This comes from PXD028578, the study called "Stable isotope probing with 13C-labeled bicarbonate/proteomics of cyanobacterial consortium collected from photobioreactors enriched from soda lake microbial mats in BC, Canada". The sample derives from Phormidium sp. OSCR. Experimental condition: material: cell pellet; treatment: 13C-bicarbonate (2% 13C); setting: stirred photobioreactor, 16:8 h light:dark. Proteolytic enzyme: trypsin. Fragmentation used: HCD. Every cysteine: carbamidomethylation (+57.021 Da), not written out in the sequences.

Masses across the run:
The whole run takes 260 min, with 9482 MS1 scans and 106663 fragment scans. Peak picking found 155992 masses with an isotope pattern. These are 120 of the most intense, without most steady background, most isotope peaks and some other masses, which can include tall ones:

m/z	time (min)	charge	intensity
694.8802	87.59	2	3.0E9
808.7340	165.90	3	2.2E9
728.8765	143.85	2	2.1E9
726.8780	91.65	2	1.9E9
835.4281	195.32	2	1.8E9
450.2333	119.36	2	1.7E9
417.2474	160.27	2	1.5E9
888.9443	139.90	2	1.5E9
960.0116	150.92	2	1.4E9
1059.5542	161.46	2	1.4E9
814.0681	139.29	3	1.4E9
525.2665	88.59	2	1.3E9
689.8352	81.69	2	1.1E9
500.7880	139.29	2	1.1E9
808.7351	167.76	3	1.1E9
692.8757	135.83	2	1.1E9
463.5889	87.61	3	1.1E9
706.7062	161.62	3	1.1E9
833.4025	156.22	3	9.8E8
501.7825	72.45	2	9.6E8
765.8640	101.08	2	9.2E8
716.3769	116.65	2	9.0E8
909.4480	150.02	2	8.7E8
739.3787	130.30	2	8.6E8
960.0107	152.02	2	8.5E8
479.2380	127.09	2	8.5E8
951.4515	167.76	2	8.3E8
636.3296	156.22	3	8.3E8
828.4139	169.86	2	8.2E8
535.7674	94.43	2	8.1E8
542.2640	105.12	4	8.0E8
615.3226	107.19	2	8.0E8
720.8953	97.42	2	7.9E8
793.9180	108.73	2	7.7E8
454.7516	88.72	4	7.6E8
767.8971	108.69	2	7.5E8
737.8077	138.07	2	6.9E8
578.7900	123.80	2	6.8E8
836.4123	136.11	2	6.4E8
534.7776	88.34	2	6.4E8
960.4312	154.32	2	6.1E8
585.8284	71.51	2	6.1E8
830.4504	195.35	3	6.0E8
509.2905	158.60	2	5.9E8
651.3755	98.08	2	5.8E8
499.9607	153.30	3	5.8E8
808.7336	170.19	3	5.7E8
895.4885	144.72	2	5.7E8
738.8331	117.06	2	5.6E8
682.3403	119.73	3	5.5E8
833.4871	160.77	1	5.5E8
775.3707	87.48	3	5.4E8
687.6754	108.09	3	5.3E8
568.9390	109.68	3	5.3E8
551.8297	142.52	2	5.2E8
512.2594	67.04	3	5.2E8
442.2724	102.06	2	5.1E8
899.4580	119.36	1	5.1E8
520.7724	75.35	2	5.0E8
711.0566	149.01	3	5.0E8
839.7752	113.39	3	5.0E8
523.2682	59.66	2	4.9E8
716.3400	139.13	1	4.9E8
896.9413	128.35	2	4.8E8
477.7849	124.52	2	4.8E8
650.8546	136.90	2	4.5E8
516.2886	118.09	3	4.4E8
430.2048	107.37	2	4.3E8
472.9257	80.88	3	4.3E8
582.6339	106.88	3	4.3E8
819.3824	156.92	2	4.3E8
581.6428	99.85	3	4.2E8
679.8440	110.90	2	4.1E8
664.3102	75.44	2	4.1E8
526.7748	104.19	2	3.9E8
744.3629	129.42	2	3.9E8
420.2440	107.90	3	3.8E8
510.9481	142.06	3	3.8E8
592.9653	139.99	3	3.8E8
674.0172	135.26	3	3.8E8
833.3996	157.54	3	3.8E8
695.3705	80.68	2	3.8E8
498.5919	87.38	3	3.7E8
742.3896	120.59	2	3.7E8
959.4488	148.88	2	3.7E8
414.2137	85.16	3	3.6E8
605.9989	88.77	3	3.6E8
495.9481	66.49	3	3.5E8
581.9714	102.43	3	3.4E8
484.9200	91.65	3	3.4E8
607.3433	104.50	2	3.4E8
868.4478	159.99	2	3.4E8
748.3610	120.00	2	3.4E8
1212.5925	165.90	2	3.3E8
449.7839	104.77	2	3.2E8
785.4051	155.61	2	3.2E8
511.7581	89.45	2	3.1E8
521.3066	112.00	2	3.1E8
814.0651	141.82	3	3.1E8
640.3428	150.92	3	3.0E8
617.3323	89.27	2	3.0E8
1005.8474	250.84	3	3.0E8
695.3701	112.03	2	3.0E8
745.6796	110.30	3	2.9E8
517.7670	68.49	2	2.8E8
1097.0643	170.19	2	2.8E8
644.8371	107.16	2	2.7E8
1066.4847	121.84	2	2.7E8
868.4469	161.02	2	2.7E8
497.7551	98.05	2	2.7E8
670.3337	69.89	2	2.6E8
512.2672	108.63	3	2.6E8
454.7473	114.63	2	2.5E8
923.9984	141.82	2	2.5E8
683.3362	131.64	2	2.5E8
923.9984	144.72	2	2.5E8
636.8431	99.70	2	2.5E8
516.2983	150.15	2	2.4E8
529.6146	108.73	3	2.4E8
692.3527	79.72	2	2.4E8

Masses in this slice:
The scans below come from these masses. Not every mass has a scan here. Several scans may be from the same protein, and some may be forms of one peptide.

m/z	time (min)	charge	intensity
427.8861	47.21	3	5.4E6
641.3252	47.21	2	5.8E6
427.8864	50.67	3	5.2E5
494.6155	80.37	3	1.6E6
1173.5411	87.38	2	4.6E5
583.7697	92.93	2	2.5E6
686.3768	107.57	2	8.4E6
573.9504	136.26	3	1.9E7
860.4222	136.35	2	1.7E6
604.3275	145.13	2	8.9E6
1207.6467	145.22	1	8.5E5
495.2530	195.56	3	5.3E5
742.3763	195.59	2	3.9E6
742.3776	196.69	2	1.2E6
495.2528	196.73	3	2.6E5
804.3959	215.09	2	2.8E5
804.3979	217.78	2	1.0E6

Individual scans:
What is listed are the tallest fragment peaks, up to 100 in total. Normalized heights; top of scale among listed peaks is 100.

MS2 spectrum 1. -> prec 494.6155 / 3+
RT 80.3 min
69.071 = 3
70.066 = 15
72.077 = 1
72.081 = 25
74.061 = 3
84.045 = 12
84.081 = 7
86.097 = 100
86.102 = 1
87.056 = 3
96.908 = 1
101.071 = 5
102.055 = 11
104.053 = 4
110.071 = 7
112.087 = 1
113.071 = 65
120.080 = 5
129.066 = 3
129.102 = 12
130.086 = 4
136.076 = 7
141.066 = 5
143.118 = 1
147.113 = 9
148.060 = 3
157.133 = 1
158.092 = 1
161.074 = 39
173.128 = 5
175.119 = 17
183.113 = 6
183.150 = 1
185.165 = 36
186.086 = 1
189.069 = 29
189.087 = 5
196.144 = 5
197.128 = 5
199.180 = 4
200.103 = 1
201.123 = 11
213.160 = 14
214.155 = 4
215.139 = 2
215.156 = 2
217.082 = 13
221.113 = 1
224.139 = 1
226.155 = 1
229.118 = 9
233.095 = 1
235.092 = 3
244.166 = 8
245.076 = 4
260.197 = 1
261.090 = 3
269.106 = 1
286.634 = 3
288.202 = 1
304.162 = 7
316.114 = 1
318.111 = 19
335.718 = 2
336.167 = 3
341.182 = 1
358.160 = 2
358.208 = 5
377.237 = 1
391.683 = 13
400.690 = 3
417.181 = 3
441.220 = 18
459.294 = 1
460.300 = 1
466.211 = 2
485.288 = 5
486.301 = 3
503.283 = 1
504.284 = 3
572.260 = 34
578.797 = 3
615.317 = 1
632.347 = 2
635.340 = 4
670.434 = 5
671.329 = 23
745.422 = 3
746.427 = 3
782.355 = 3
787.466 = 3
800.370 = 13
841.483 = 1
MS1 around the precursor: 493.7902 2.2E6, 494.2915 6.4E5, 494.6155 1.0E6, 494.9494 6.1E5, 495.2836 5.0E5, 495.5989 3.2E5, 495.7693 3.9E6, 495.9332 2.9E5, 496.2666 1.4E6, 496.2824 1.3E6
First choice: IVLDEAQNIKNPK
Match confidence: secure
Lower-ranked matches: none
Fragment ions: 147.113 is y1, 74.061 is y1(2+), 244.166 is y2, 358.208 is y3, 486.301 is y4, 841.483 is y7, 578.797 is y10(2+), 635.340 is y11(2+), 213.160 is b2, 129.102 is y1-H2O, 130.086 is y1-NH3, 226.155 is y2-H2O, 341.182 is y3-NH3, 185.165 is a2, 316.114 is internal DEA, 358.160 is internal LDE, 70.066 is Imm-P, 72.081 is Imm-V, 84.045 is Imm-E-H2O, 84.081 is Imm-K-NH3, 86.097 is Imm-L/I, 87.056 is Imm-N, 101.071 is Imm-Q, 102.055 is Imm-E

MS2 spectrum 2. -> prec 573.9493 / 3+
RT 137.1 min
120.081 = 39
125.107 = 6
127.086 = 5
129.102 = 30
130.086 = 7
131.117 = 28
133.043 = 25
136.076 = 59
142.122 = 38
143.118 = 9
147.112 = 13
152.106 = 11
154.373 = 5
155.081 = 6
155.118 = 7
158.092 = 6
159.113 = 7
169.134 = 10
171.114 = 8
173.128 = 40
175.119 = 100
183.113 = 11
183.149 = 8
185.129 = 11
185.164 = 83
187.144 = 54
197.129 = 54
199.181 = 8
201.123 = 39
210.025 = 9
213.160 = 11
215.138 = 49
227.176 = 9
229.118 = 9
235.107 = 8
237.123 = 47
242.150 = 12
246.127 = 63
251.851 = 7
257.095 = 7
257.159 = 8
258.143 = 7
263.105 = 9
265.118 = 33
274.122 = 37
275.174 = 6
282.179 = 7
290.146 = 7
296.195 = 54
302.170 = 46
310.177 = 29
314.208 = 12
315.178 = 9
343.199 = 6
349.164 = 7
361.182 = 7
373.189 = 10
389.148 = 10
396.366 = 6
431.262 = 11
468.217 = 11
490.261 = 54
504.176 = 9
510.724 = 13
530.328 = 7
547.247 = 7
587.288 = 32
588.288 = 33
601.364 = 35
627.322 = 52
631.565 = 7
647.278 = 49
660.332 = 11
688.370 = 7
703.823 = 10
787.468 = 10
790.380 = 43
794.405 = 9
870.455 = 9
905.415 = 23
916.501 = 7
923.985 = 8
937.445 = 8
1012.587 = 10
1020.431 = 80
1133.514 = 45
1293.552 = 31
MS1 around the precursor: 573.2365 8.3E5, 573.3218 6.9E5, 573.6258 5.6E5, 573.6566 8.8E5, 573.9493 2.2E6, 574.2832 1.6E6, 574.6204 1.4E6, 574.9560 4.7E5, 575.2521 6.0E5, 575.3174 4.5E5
First choice: LTVICLDDYHSLDR
Match confidence: secure
Lower-ranked matches: none
Fragment ions: 175.119 is y1, 290.146 is y2, 490.261 is y4, 627.322 is y5, 790.380 is y6, 905.415 is y7, 1020.431 is y8, 510.724 is y8(2+), 1133.514 is y9, 1293.552 is y10, 647.278 is y10(2+), 703.823 is y11(2+), 215.138 is b2, 314.208 is b3, 158.092 is y1-NH3, 237.123 is y4-NH3(2+), 197.129 is b2-H2O, 296.195 is b3-H2O, 187.144 is a2, 173.128 is internal TV-CO, 183.113 is internal TV-H2O, 185.164 is internal VI-CO, 201.123 is internal TV, 213.160 is internal VI, 229.118 is internal LD, 246.127 is internal IC-CO, 274.122 is internal IC, 373.189 is internal VIC, 389.148 is internal CLD, 504.176 is internal CLDD, 133.043 is Imm-C(cam), 136.076 is Imm-Y

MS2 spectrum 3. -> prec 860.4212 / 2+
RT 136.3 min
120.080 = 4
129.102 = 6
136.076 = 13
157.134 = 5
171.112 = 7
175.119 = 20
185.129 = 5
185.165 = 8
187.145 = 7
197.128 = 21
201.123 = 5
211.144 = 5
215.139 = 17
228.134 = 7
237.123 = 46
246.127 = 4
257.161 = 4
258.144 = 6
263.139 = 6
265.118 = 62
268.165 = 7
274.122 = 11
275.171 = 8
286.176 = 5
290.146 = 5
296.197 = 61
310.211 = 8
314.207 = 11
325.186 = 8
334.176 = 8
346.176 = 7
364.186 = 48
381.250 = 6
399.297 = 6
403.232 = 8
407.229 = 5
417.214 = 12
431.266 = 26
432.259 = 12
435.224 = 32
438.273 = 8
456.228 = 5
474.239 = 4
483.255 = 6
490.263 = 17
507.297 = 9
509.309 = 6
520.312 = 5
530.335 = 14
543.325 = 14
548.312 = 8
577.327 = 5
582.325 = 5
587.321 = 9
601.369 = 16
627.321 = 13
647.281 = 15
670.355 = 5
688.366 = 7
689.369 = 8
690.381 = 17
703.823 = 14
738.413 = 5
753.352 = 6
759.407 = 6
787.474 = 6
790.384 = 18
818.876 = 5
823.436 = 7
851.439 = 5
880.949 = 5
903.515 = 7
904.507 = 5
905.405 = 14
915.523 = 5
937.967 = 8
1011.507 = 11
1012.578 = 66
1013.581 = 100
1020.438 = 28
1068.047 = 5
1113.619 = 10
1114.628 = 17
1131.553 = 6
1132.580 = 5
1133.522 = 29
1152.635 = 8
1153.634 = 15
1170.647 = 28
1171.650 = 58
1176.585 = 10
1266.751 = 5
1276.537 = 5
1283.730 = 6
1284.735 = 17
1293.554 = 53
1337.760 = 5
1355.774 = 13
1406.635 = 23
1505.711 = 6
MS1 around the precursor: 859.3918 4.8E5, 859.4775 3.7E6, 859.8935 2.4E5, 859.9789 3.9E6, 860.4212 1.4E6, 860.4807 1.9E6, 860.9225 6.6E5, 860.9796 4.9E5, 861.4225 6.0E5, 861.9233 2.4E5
Same neutral mass as scan 2, in a different charge state. Shared peaks include that scan's y5, y6, y7, y8, y9, y10, y10(2+) and y11(2+).
First choice: LTVICLDDYHSLDR
Match confidence: secure
Lower-ranked matches: none
Fragment ions: 175.119 is y1, 290.146 is y2, 403.232 is y3, 490.263 is y4, 627.321 is y5, 790.384 is y6, 905.405 is y7, 1020.438 is y8, 1133.522 is y9, 1293.554 is y10, 647.281 is y10(2+), 1406.635 is y11, 703.823 is y11(2+), 1505.711 is y12, 753.352 is y12(2+), 215.139 is b2, 314.207 is b3, 587.321 is b5, 1276.537 is y10-NH3, 197.128 is b2-H2O, 296.197 is b3-H2O, 187.145 is a2, 474.239 is internal TVIC, 136.076 is Imm-Y

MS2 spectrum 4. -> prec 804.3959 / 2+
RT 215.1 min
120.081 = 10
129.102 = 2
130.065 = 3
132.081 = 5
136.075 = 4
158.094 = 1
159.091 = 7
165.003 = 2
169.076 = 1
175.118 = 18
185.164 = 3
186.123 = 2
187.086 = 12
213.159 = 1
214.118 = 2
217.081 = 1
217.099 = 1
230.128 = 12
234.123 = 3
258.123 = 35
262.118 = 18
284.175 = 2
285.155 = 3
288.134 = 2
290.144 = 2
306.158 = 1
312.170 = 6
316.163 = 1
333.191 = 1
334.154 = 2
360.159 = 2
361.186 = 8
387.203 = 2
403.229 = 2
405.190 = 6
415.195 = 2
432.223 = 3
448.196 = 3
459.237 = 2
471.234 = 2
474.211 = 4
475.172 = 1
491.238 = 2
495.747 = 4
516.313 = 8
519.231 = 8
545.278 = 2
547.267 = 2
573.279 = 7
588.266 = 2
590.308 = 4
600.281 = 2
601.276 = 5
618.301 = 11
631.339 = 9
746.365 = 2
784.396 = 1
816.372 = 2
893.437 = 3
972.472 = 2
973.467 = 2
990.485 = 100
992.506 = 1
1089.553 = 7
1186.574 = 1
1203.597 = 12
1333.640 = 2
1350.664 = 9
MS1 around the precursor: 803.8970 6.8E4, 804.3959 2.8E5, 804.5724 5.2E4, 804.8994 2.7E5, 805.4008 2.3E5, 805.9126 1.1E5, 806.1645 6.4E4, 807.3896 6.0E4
First choice: AWFNVPFDDIIDR
Match confidence: secure
Lower-ranked matches: none
Fragment ions: 175.118 is y1, 290.144 is y2, 403.229 is y3, 516.313 is y4, 631.339 is y5, 746.365 is y6, 893.437 is y7, 990.485 is y8, 495.747 is y8(2+), 1089.553 is y9, 545.278 is y9(2+), 1203.597 is y10, 1350.664 is y11, 258.123 is b2, 405.190 is b3, 519.231 is b4, 618.301 is b5, 158.094 is y1-NH3, 972.472 is y8-H2O, 973.467 is y8-NH3, 1186.574 is y10-NH3, 1333.640 is y11-NH3, 601.276 is b5-NH3, 230.128 is a2, 491.238 is a4, 590.308 is a5, 186.123 is internal NV-CO, 214.118 is internal NV, 234.123 is internal FN-CO, 262.118 is internal FN, 306.158 is internal WF-CO, 334.154 is internal WF, 361.186 is internal FNV, 448.196 is internal WFN, 547.267 is internal WFNV, 588.266 is internal PFDDI, 120.081 is Imm-F, 159.091 is Imm-W

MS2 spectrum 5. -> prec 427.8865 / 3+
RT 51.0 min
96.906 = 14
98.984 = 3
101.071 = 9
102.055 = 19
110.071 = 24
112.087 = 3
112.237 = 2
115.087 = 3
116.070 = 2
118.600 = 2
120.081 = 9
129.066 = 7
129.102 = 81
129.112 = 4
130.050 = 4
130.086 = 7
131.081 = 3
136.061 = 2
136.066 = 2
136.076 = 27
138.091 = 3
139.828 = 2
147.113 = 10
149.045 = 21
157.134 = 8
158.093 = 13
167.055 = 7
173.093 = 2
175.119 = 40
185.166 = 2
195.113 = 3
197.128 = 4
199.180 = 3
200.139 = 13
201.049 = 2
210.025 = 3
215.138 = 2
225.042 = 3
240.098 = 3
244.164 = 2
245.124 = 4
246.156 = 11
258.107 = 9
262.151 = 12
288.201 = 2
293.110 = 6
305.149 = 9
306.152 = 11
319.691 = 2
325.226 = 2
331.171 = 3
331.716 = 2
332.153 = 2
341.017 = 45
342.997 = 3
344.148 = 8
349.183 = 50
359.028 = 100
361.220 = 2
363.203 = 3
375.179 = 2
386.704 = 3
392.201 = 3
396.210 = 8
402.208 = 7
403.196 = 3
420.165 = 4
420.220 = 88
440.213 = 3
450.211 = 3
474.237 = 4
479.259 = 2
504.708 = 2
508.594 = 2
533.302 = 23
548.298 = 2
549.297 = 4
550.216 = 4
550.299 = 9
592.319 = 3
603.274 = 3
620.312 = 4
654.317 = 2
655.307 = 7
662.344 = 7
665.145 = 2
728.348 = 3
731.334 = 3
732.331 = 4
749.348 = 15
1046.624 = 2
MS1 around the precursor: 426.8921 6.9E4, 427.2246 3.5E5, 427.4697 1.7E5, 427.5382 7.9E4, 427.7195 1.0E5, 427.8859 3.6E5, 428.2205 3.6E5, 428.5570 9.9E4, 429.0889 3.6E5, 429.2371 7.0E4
First choice: AKYEQELASSR
Match confidence: secure
Lower-ranked matches: none
Fragment ions: 175.119 is y1, 262.151 is y2, 349.183 is y3, 420.220 is y4, 533.302 is y5, 662.344 is y6, 200.139 is b2, 363.203 is b3, 620.312 is b5, 749.348 is b6, 375.179 is b6(2+), 158.093 is y1-NH3, 245.124 is y2-NH3, 331.171 is y3-H2O, 332.153 is y3-NH3, 402.208 is y4-H2O, 403.196 is y4-NH3, 386.704 is y7-H2O(2+), 474.237 is b4-H2O, 603.274 is b5-NH3, 731.334 is b6-H2O, 550.216 is internal YEQE, 101.071 is Imm-Q, 102.055 is Imm-E, 112.087 is Imm-R-NH3, 129.112 is Imm-R, 136.076 is Imm-Y

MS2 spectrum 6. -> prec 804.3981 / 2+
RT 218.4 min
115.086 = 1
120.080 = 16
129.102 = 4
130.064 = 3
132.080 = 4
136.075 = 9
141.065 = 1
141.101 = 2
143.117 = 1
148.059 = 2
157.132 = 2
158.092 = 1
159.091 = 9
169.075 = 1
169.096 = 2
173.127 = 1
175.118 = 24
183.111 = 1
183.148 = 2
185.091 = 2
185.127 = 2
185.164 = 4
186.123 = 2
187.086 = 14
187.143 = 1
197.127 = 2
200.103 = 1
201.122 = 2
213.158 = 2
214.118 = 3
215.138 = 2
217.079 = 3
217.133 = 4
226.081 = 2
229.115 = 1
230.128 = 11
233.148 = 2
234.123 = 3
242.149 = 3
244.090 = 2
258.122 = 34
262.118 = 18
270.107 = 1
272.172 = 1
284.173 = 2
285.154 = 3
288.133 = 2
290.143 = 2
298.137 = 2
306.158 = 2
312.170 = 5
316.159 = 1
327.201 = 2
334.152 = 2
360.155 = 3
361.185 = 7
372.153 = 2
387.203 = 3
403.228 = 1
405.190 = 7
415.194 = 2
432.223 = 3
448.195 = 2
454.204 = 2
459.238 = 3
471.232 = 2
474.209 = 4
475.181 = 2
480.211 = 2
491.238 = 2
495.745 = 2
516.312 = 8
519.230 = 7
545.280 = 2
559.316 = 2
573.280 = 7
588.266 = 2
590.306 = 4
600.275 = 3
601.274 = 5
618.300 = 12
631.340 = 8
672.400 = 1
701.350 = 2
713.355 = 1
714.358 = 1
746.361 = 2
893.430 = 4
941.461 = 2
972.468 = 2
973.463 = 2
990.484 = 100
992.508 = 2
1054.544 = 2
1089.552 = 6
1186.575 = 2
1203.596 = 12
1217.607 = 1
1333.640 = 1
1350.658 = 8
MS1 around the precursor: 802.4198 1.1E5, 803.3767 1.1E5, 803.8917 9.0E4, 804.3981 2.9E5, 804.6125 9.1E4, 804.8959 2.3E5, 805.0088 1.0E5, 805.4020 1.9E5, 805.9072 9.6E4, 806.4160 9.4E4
The same precursor as scan 4, but 3 min later. The peaks in common include scan 4's y6, y7, y8, y8(2+), y9, y9(2+), y10 and y11.
First choice: AWFNVPFDDIIDR
Match confidence: secure
Lower-ranked matches: none
Fragment ions: 175.118 is y1, 290.143 is y2, 403.228 is y3, 516.312 is y4, 631.340 is y5, 746.361 is y6, 893.430 is y7, 990.484 is y8, 495.745 is y8(2+), 1089.552 is y9, 545.280 is y9(2+), 1203.596 is y10, 1350.658 is y11, 258.122 is b2, 405.190 is b3, 519.230 is b4, 618.300 is b5, 158.092 is y1-NH3, 972.468 is y8-H2O, 973.463 is y8-NH3, 1186.575 is y10-NH3, 1333.640 is y11-NH3, 601.274 is b5-NH3, 230.128 is a2, 491.238 is a4, 590.306 is a5, 186.123 is internal NV-CO, 197.127 is internal VP, 201.122 is internal DI-CO, 214.118 is internal NV, 229.115 is internal DI, 234.123 is internal FN-CO, 262.118 is internal FN, 306.158 is internal WF-CO, 334.152 is internal WF, 360.155 is internal PFD, 361.185 is internal FNV, 448.195 is internal WFN, 475.181 is internal PFDD, 588.266 is internal PFDDI, 701.350 is internal PFDDII, 120.080 is Imm-F, 159.091 is Imm-W

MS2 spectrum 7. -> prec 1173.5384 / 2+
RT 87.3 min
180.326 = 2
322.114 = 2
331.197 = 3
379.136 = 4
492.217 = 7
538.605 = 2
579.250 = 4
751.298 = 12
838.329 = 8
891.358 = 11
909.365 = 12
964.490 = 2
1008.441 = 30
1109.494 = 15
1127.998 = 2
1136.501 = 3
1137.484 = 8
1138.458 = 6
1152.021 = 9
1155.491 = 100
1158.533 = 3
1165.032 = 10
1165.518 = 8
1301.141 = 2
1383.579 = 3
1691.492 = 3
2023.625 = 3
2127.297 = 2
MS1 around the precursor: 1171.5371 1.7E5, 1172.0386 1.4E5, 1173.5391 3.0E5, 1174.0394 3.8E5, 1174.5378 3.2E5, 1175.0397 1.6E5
First choice: none found

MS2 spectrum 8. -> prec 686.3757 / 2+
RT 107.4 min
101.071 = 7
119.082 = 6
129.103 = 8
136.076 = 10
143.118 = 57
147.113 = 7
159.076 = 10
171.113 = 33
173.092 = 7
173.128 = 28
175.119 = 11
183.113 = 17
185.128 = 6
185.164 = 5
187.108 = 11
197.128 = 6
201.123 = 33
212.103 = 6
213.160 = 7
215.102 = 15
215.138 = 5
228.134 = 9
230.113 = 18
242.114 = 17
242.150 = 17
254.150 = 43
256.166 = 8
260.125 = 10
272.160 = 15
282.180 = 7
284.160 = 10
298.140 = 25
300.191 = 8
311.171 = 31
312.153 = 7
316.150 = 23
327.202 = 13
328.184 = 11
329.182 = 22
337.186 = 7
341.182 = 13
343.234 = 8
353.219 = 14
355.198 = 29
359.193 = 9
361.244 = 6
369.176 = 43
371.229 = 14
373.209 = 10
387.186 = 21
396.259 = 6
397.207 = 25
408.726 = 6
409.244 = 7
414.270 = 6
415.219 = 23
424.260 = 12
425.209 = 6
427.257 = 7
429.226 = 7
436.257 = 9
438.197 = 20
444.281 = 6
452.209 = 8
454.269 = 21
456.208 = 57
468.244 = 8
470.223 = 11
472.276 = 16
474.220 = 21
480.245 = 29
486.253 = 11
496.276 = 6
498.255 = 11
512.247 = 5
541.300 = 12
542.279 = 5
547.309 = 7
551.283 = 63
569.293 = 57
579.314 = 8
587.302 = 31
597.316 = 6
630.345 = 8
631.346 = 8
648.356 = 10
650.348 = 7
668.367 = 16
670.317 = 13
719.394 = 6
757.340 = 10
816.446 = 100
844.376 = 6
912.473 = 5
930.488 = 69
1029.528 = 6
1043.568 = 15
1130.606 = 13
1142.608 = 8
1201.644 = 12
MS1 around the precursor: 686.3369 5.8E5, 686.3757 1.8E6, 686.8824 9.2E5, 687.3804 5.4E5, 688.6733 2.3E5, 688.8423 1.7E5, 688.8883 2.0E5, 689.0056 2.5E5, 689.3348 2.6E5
First choice: unassigned

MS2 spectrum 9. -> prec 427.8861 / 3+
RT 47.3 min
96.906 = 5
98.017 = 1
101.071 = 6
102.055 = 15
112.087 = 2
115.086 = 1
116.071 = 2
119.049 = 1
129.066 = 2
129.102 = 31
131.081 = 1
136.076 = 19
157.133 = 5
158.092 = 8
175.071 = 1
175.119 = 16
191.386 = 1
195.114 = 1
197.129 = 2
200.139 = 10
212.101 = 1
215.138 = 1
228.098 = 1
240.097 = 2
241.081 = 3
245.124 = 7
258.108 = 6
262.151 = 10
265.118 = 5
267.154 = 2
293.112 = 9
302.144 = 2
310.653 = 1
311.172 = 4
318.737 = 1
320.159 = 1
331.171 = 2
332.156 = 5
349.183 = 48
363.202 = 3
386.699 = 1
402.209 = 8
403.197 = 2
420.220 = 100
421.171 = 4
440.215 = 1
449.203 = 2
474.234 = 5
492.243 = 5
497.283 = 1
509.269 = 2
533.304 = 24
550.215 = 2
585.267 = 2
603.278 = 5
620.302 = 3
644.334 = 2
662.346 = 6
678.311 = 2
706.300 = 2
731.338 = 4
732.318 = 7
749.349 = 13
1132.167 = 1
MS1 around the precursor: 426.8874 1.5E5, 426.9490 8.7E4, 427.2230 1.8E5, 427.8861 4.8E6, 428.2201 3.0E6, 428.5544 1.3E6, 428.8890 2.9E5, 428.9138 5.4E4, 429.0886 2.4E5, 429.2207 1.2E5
Same precursor as scan 5, but 4 min earlier. Recurring here: scan 5's b5, b6, y1, y2, y3, y4, y5 and y6.
First choice: AKYEQELASSR
Match confidence: probable
Lower-ranked matches: none
Fragment ions: 175.119 is y1, 262.151 is y2, 349.183 is y3, 420.220 is y4, 533.304 is y5, 267.154 is y5(2+), 662.346 is y6, 200.139 is b2, 363.202 is b3, 492.243 is b4, 620.302 is b5, 310.653 is b5(2+), 749.349 is b6, 158.092 is y1-NH3, 245.124 is y2-NH3, 331.171 is y3-H2O, 332.156 is y3-NH3, 402.209 is y4-H2O, 403.197 is y4-NH3, 644.334 is y6-H2O, 386.699 is y7-H2O(2+), 474.234 is b4-H2O, 603.278 is b5-NH3, 302.144 is b5-NH3(2+), 731.338 is b6-H2O, 732.318 is b6-NH3, 175.071 is internal SS, 240.097 is internal EQ-H2O, 258.108 is internal EQ, 265.118 is internal YE-CO, 293.112 is internal YE, 421.171 is internal YEQ, 550.215 is internal YEQE, 101.071 is Imm-Q, 102.055 is Imm-E, 112.087 is Imm-R-NH3, 136.076 is Imm-Y

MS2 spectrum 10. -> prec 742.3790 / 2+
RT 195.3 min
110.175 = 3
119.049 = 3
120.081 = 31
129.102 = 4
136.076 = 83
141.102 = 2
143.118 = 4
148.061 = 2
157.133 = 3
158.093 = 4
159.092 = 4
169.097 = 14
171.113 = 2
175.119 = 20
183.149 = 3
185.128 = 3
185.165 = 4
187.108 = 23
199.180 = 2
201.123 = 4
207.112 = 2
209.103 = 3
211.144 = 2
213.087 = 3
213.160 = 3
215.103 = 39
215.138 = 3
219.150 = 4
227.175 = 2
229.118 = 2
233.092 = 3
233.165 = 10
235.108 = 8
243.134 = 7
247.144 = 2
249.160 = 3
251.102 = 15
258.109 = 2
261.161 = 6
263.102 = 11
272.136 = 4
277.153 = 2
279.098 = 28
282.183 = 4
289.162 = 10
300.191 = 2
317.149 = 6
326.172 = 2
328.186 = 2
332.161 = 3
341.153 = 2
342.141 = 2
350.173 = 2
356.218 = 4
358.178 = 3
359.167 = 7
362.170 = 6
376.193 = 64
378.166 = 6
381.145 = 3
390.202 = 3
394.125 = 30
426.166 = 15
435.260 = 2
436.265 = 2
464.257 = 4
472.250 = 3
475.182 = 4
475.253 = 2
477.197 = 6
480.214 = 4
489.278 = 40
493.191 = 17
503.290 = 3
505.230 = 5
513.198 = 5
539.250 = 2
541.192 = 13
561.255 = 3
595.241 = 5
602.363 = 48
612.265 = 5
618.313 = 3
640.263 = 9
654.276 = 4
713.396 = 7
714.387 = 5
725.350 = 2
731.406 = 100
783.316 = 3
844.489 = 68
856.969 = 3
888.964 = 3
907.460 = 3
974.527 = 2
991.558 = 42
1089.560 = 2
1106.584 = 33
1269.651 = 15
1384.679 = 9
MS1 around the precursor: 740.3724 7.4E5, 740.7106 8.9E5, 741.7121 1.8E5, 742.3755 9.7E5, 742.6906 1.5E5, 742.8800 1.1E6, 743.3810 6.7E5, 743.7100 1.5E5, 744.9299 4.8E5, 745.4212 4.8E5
First choice: VDYDFIELISNR
Match confidence: probable
Lower-ranked matches: none
Fragment ions: 175.119 is y1, 289.162 is y2, 376.193 is y3, 489.278 is y4, 602.363 is y5, 731.406 is y6, 844.489 is y7, 991.558 is y8, 1106.584 is y9, 1269.651 is y10, 1384.679 is y11, 215.103 is b2, 378.166 is b3, 493.191 is b4, 640.263 is b5, 158.093 is y1-NH3, 272.136 is y2-NH3, 359.167 is y3-NH3, 472.250 is y4-NH3, 713.396 is y6-H2O, 974.527 is y8-NH3, 1089.560 is y9-NH3, 475.182 is b4-H2O, 187.108 is a2, 350.173 is a3, 612.265 is a5, 199.180 is internal LI-CO, 201.123 is internal IS, 215.138 is internal IE-CO, 227.175 is internal LI, 233.165 is internal FI-CO, 235.108 is internal DF-CO, 243.134 is internal IE, 251.102 is internal DY-CO, 261.161 is internal FI, 263.102 is internal DF, 279.098 is internal DY, 356.218 is internal IEL, 390.202 is internal FIE, 394.125 is internal DYD, 426.166 is internal YDF, 503.290 is internal FIEL, 505.230 is internal DFIE, 539.250 is internal YDFI, 541.192 is internal DYDF, 120.081 is Imm-F, 136.076 is Imm-Y

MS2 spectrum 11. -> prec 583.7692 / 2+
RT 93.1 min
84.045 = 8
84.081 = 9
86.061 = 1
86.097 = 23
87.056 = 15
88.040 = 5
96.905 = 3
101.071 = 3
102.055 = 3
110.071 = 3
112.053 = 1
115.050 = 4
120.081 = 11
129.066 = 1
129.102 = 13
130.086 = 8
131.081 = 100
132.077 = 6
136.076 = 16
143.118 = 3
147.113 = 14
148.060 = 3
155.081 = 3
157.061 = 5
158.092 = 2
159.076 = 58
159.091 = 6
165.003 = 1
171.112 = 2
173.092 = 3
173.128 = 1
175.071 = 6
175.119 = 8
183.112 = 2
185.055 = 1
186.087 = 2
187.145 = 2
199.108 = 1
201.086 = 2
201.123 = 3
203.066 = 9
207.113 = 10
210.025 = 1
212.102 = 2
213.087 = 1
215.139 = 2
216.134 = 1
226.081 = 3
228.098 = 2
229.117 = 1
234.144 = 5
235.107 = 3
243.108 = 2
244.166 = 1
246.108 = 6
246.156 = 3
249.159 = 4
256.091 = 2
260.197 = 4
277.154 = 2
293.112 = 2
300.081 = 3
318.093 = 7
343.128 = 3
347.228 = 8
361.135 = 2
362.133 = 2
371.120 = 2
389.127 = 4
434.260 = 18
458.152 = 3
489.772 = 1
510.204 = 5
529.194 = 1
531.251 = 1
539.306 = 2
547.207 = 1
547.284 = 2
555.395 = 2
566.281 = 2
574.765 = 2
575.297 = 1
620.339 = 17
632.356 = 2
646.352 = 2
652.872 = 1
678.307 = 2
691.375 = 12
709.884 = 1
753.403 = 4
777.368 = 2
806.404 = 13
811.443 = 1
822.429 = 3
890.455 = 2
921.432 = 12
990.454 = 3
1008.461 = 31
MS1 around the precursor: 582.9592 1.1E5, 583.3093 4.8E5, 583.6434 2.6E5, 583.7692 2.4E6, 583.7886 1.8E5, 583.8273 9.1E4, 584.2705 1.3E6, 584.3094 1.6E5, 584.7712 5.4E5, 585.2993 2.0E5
First choice: SASDDAWSSLK
Match confidence: secure
Lower-ranked matches: none
Fragment ions: 147.113 is y1, 260.197 is y2, 347.228 is y3, 434.260 is y4, 620.339 is y5, 691.375 is y6, 806.404 is y7, 921.432 is y8, 1008.461 is y9, 159.076 is b2, 246.108 is b3, 361.135 is b4, 129.102 is y1-H2O, 130.086 is y1-NH3, 990.454 is y9-H2O, 531.251 is y10-H2O(2+), 228.098 is b3-H2O, 343.128 is b4-H2O, 458.152 is b5-H2O, 131.081 is a2, 574.765 is p-H2O(2+), 157.061 is internal SS-H2O, 173.128 is internal SL-CO, 175.071 is internal SS, 183.112 is internal SL-H2O, 185.055 is internal SD-H2O, 201.123 is internal SL, 203.066 is internal SD, 300.081 is internal SDD-H2O, 318.093 is internal SDD, 389.127 is internal ASDD, 84.081 is Imm-K-NH3, 86.097 is Imm-L/I, 88.040 is Imm-D, 159.091 is Imm-W

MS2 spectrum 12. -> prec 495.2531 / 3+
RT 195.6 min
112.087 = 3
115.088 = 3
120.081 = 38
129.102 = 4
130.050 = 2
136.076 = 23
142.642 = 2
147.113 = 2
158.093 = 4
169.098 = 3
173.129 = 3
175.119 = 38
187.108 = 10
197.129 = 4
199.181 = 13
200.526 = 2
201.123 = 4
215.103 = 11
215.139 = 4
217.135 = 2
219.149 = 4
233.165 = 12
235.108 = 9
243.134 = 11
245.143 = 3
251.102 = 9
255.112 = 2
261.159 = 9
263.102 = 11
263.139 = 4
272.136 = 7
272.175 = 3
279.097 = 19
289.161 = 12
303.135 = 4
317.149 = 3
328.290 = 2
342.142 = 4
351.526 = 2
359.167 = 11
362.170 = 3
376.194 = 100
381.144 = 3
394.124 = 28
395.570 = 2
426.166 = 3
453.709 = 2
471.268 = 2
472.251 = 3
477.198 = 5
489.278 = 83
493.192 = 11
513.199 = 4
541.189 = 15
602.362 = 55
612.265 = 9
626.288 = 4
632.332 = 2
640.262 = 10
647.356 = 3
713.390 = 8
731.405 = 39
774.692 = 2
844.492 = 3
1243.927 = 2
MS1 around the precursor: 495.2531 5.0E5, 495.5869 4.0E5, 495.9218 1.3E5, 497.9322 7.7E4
The same neutral mass as scan 10, at another charge and at about the same time. The peaks in common include that scan's b5, y1, y2, y3, y4, y5, y6 and y7.
First choice: VDYDFIELISNR
Match confidence: secure
Lower-ranked matches: none
Fragment ions: 175.119 is y1, 289.161 is y2, 376.194 is y3, 489.278 is y4, 245.143 is y4(2+), 602.362 is y5, 731.405 is y6, 844.492 is y7, 215.103 is b2, 493.192 is b4, 640.262 is b5, 158.093 is y1-NH3, 272.136 is y2-NH3, 359.167 is y3-NH3, 471.268 is y4-H2O, 472.251 is y4-NH3, 713.390 is y6-H2O, 187.108 is a2, 612.265 is a5, 173.129 is internal IS-CO, 201.123 is internal IS, 215.139 is internal IE-CO, 233.165 is internal FI-CO, 235.108 is internal DF-CO, 243.134 is internal IE, 251.102 is internal DY-CO, 261.159 is internal FI, 263.102 is internal DF, 279.097 is internal DY, 394.124 is internal DYD, 426.166 is internal YDF, 541.189 is internal DYDF, 112.087 is Imm-R-NH3, 120.081 is Imm-F, 136.076 is Imm-Y

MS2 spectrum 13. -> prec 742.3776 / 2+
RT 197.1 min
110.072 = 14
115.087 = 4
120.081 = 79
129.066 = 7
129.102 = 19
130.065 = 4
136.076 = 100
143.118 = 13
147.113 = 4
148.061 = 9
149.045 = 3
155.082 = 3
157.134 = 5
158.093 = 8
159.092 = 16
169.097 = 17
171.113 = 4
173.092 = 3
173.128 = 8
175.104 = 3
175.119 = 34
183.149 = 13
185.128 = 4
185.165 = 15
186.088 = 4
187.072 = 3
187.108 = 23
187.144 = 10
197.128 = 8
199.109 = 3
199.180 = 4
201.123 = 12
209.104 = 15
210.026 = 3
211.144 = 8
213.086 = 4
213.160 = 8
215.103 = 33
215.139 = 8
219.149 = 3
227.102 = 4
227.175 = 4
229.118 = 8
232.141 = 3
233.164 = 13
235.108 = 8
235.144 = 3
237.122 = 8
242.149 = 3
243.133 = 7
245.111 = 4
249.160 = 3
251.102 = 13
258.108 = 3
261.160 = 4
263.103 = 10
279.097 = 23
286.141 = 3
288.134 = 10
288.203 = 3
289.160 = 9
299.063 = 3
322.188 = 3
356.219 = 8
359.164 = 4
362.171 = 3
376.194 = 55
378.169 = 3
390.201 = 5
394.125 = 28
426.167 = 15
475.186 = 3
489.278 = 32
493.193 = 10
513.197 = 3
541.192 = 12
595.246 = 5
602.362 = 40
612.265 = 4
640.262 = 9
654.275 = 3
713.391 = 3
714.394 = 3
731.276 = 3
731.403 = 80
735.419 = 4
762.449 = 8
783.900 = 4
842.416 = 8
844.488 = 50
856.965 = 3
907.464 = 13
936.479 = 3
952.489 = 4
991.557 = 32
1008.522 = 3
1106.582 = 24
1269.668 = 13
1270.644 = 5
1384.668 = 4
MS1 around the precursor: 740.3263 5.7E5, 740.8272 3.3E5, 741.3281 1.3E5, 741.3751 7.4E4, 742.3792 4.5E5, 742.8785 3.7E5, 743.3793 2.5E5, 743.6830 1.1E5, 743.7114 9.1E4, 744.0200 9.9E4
Same precursor as scan 10, but 2 min later. The peaks in common include scan 10's y3, y4, y5, y6, y7, y8, y9 and y11.
First choice: VDYDFIELISNR
Match confidence: secure
Lower-ranked matches: none
Fragment ions: 175.119 is y1, 289.160 is y2, 376.194 is y3, 489.278 is y4, 602.362 is y5, 731.403 is y6, 844.488 is y7, 991.557 is y8, 1106.582 is y9, 1384.668 is y11, 215.103 is b2, 378.169 is b3, 493.193 is b4, 640.262 is b5, 158.093 is y1-NH3, 359.164 is y3-NH3, 713.391 is y6-H2O, 475.186 is b4-H2O, 187.108 is a2, 612.265 is a5, 173.128 is internal IS-CO, 199.180 is internal LI-CO, 201.123 is internal IS, 215.139 is internal IE-CO, 227.175 is internal LI, 233.164 is internal FI-CO, 235.108 is internal DF-CO, 243.133 is internal IE, 251.102 is internal DY-CO, 261.160 is internal FI, 263.103 is internal DF, 279.097 is internal DY, 356.219 is internal IEL, 390.201 is internal FIE, 394.125 is internal DYD, 426.167 is internal YDF, 541.192 is internal DYDF, 120.081 is Imm-F, 136.076 is Imm-Y

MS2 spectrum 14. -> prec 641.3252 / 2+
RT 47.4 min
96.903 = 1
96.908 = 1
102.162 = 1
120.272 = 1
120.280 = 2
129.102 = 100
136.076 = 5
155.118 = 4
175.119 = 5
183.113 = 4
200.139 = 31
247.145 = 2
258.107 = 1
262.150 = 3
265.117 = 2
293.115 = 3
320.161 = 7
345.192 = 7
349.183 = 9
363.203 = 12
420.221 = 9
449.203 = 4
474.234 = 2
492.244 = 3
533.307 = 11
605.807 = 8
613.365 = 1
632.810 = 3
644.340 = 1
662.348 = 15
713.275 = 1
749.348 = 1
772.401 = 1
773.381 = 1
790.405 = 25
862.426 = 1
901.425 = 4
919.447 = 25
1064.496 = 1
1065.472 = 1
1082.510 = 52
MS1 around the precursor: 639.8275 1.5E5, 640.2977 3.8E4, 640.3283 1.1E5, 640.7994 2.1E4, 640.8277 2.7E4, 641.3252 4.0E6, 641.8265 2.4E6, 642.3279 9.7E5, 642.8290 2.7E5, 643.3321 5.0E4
The same neutral mass as scan 9, in a different charge state and at about the same time. Shared peaks include scan 9's b4, b6, y1, y2, y3, y4, y5 and y6.
First choice: AKYEQELASSR
Match confidence: secure
Lower-ranked matches: none
Fragment ions: 175.119 is y1, 262.150 is y2, 349.183 is y3, 420.221 is y4, 533.307 is y5, 662.348 is y6, 790.405 is y7, 919.447 is y8, 1082.510 is y9, 605.807 is y10(2+), 200.139 is b2, 363.203 is b3, 492.244 is b4, 749.348 is b6, 862.426 is b7, 644.340 is y6-H2O, 772.401 is y7-H2O, 773.381 is y7-NH3, 1064.496 is y9-H2O, 183.113 is b2-NH3, 345.192 is b3-H2O, 474.234 is b4-H2O, 632.810 is p-NH3(2+), 258.107 is internal EQ, 265.117 is internal YE-CO, 293.115 is internal YE, 136.076 is Imm-Y

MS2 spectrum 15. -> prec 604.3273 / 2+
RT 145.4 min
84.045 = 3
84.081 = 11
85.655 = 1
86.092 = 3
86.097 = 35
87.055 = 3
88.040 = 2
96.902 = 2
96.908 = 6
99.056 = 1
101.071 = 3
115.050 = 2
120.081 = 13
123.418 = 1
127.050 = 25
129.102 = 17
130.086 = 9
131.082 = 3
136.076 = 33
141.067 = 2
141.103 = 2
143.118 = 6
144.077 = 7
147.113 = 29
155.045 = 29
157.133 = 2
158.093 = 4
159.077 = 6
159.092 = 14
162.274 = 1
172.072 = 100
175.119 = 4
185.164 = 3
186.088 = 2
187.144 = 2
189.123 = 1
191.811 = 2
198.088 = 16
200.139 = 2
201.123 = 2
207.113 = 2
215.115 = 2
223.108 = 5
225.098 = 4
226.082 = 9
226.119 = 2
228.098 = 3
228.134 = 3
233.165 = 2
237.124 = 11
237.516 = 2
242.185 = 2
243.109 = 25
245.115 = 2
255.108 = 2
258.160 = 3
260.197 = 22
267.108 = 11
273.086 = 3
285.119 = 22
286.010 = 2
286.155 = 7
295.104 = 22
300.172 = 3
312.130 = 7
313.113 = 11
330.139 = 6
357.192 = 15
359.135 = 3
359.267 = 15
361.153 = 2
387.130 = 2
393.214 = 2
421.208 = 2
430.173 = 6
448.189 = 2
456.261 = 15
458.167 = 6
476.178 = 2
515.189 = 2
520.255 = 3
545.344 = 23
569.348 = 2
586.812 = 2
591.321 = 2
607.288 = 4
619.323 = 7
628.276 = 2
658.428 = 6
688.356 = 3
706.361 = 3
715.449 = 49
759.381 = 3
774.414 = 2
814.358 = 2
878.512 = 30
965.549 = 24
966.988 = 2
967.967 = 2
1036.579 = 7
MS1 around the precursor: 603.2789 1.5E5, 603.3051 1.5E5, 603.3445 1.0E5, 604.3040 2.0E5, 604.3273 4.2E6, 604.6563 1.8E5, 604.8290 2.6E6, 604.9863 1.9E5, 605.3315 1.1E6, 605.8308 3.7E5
First choice: GNASYGIWVLK
Match confidence: secure
Lower-ranked matches: none
Fragment ions: 147.113 is y1, 260.197 is y2, 359.267 is y3, 545.344 is y4, 658.428 is y5, 715.449 is y6, 878.512 is y7, 965.549 is y8, 1036.579 is y9, 172.072 is b2, 243.109 is b3, 330.139 is b4, 129.102 is y1-H2O, 130.086 is y1-NH3, 242.185 is y2-H2O, 155.045 is b2-NH3, 225.098 is b3-H2O, 226.082 is b3-NH3, 312.130 is b4-H2O, 313.113 is b4-NH3, 476.178 is b5-NH3, 144.077 is a2, 215.115 is a3, 131.082 is internal AS-CO, 141.067 is internal AS-H2O, 158.093 is internal NA-CO, 159.077 is internal AS, 186.088 is internal NA, 258.160 is internal WV-CO, 286.155 is internal WV, 300.172 is internal IW, 357.192 is internal GIW, 421.208 is internal SYGI, 456.261 is internal GIWV, 520.255 is internal YGIW, 84.081 is Imm-K-NH3, 86.097 is Imm-L/I, 87.055 is Imm-N, 136.076 is Imm-Y, 159.092 is Imm-W

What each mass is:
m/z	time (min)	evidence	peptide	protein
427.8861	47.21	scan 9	AKYEQELASSR	-
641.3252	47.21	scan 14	AKYEQELASSR	-
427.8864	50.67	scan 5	AKYEQELASSR	-
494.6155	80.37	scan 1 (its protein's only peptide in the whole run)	IVLDEAQNIKNPK	ATP-dependent helicase (A0A1U7J4D3) (rests on one peptide)
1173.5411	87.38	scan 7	unassigned	-
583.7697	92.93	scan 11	SASDDAWSSLK	-
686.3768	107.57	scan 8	unassigned	-
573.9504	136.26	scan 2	LTVICLDDYHSLDR	-
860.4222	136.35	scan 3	LTVICLDDYHSLDR	-
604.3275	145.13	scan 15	GNASYGIWVLK	-
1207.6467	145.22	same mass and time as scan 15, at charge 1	GNASYGIWVLK	-
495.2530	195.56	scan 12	VDYDFIELISNR	-
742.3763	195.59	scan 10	VDYDFIELISNR	-
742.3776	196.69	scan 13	VDYDFIELISNR	-
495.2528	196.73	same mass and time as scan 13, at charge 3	VDYDFIELISNR	-
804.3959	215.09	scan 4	AWFNVPFDDIIDR	-
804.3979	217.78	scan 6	AWFNVPFDDIIDR	-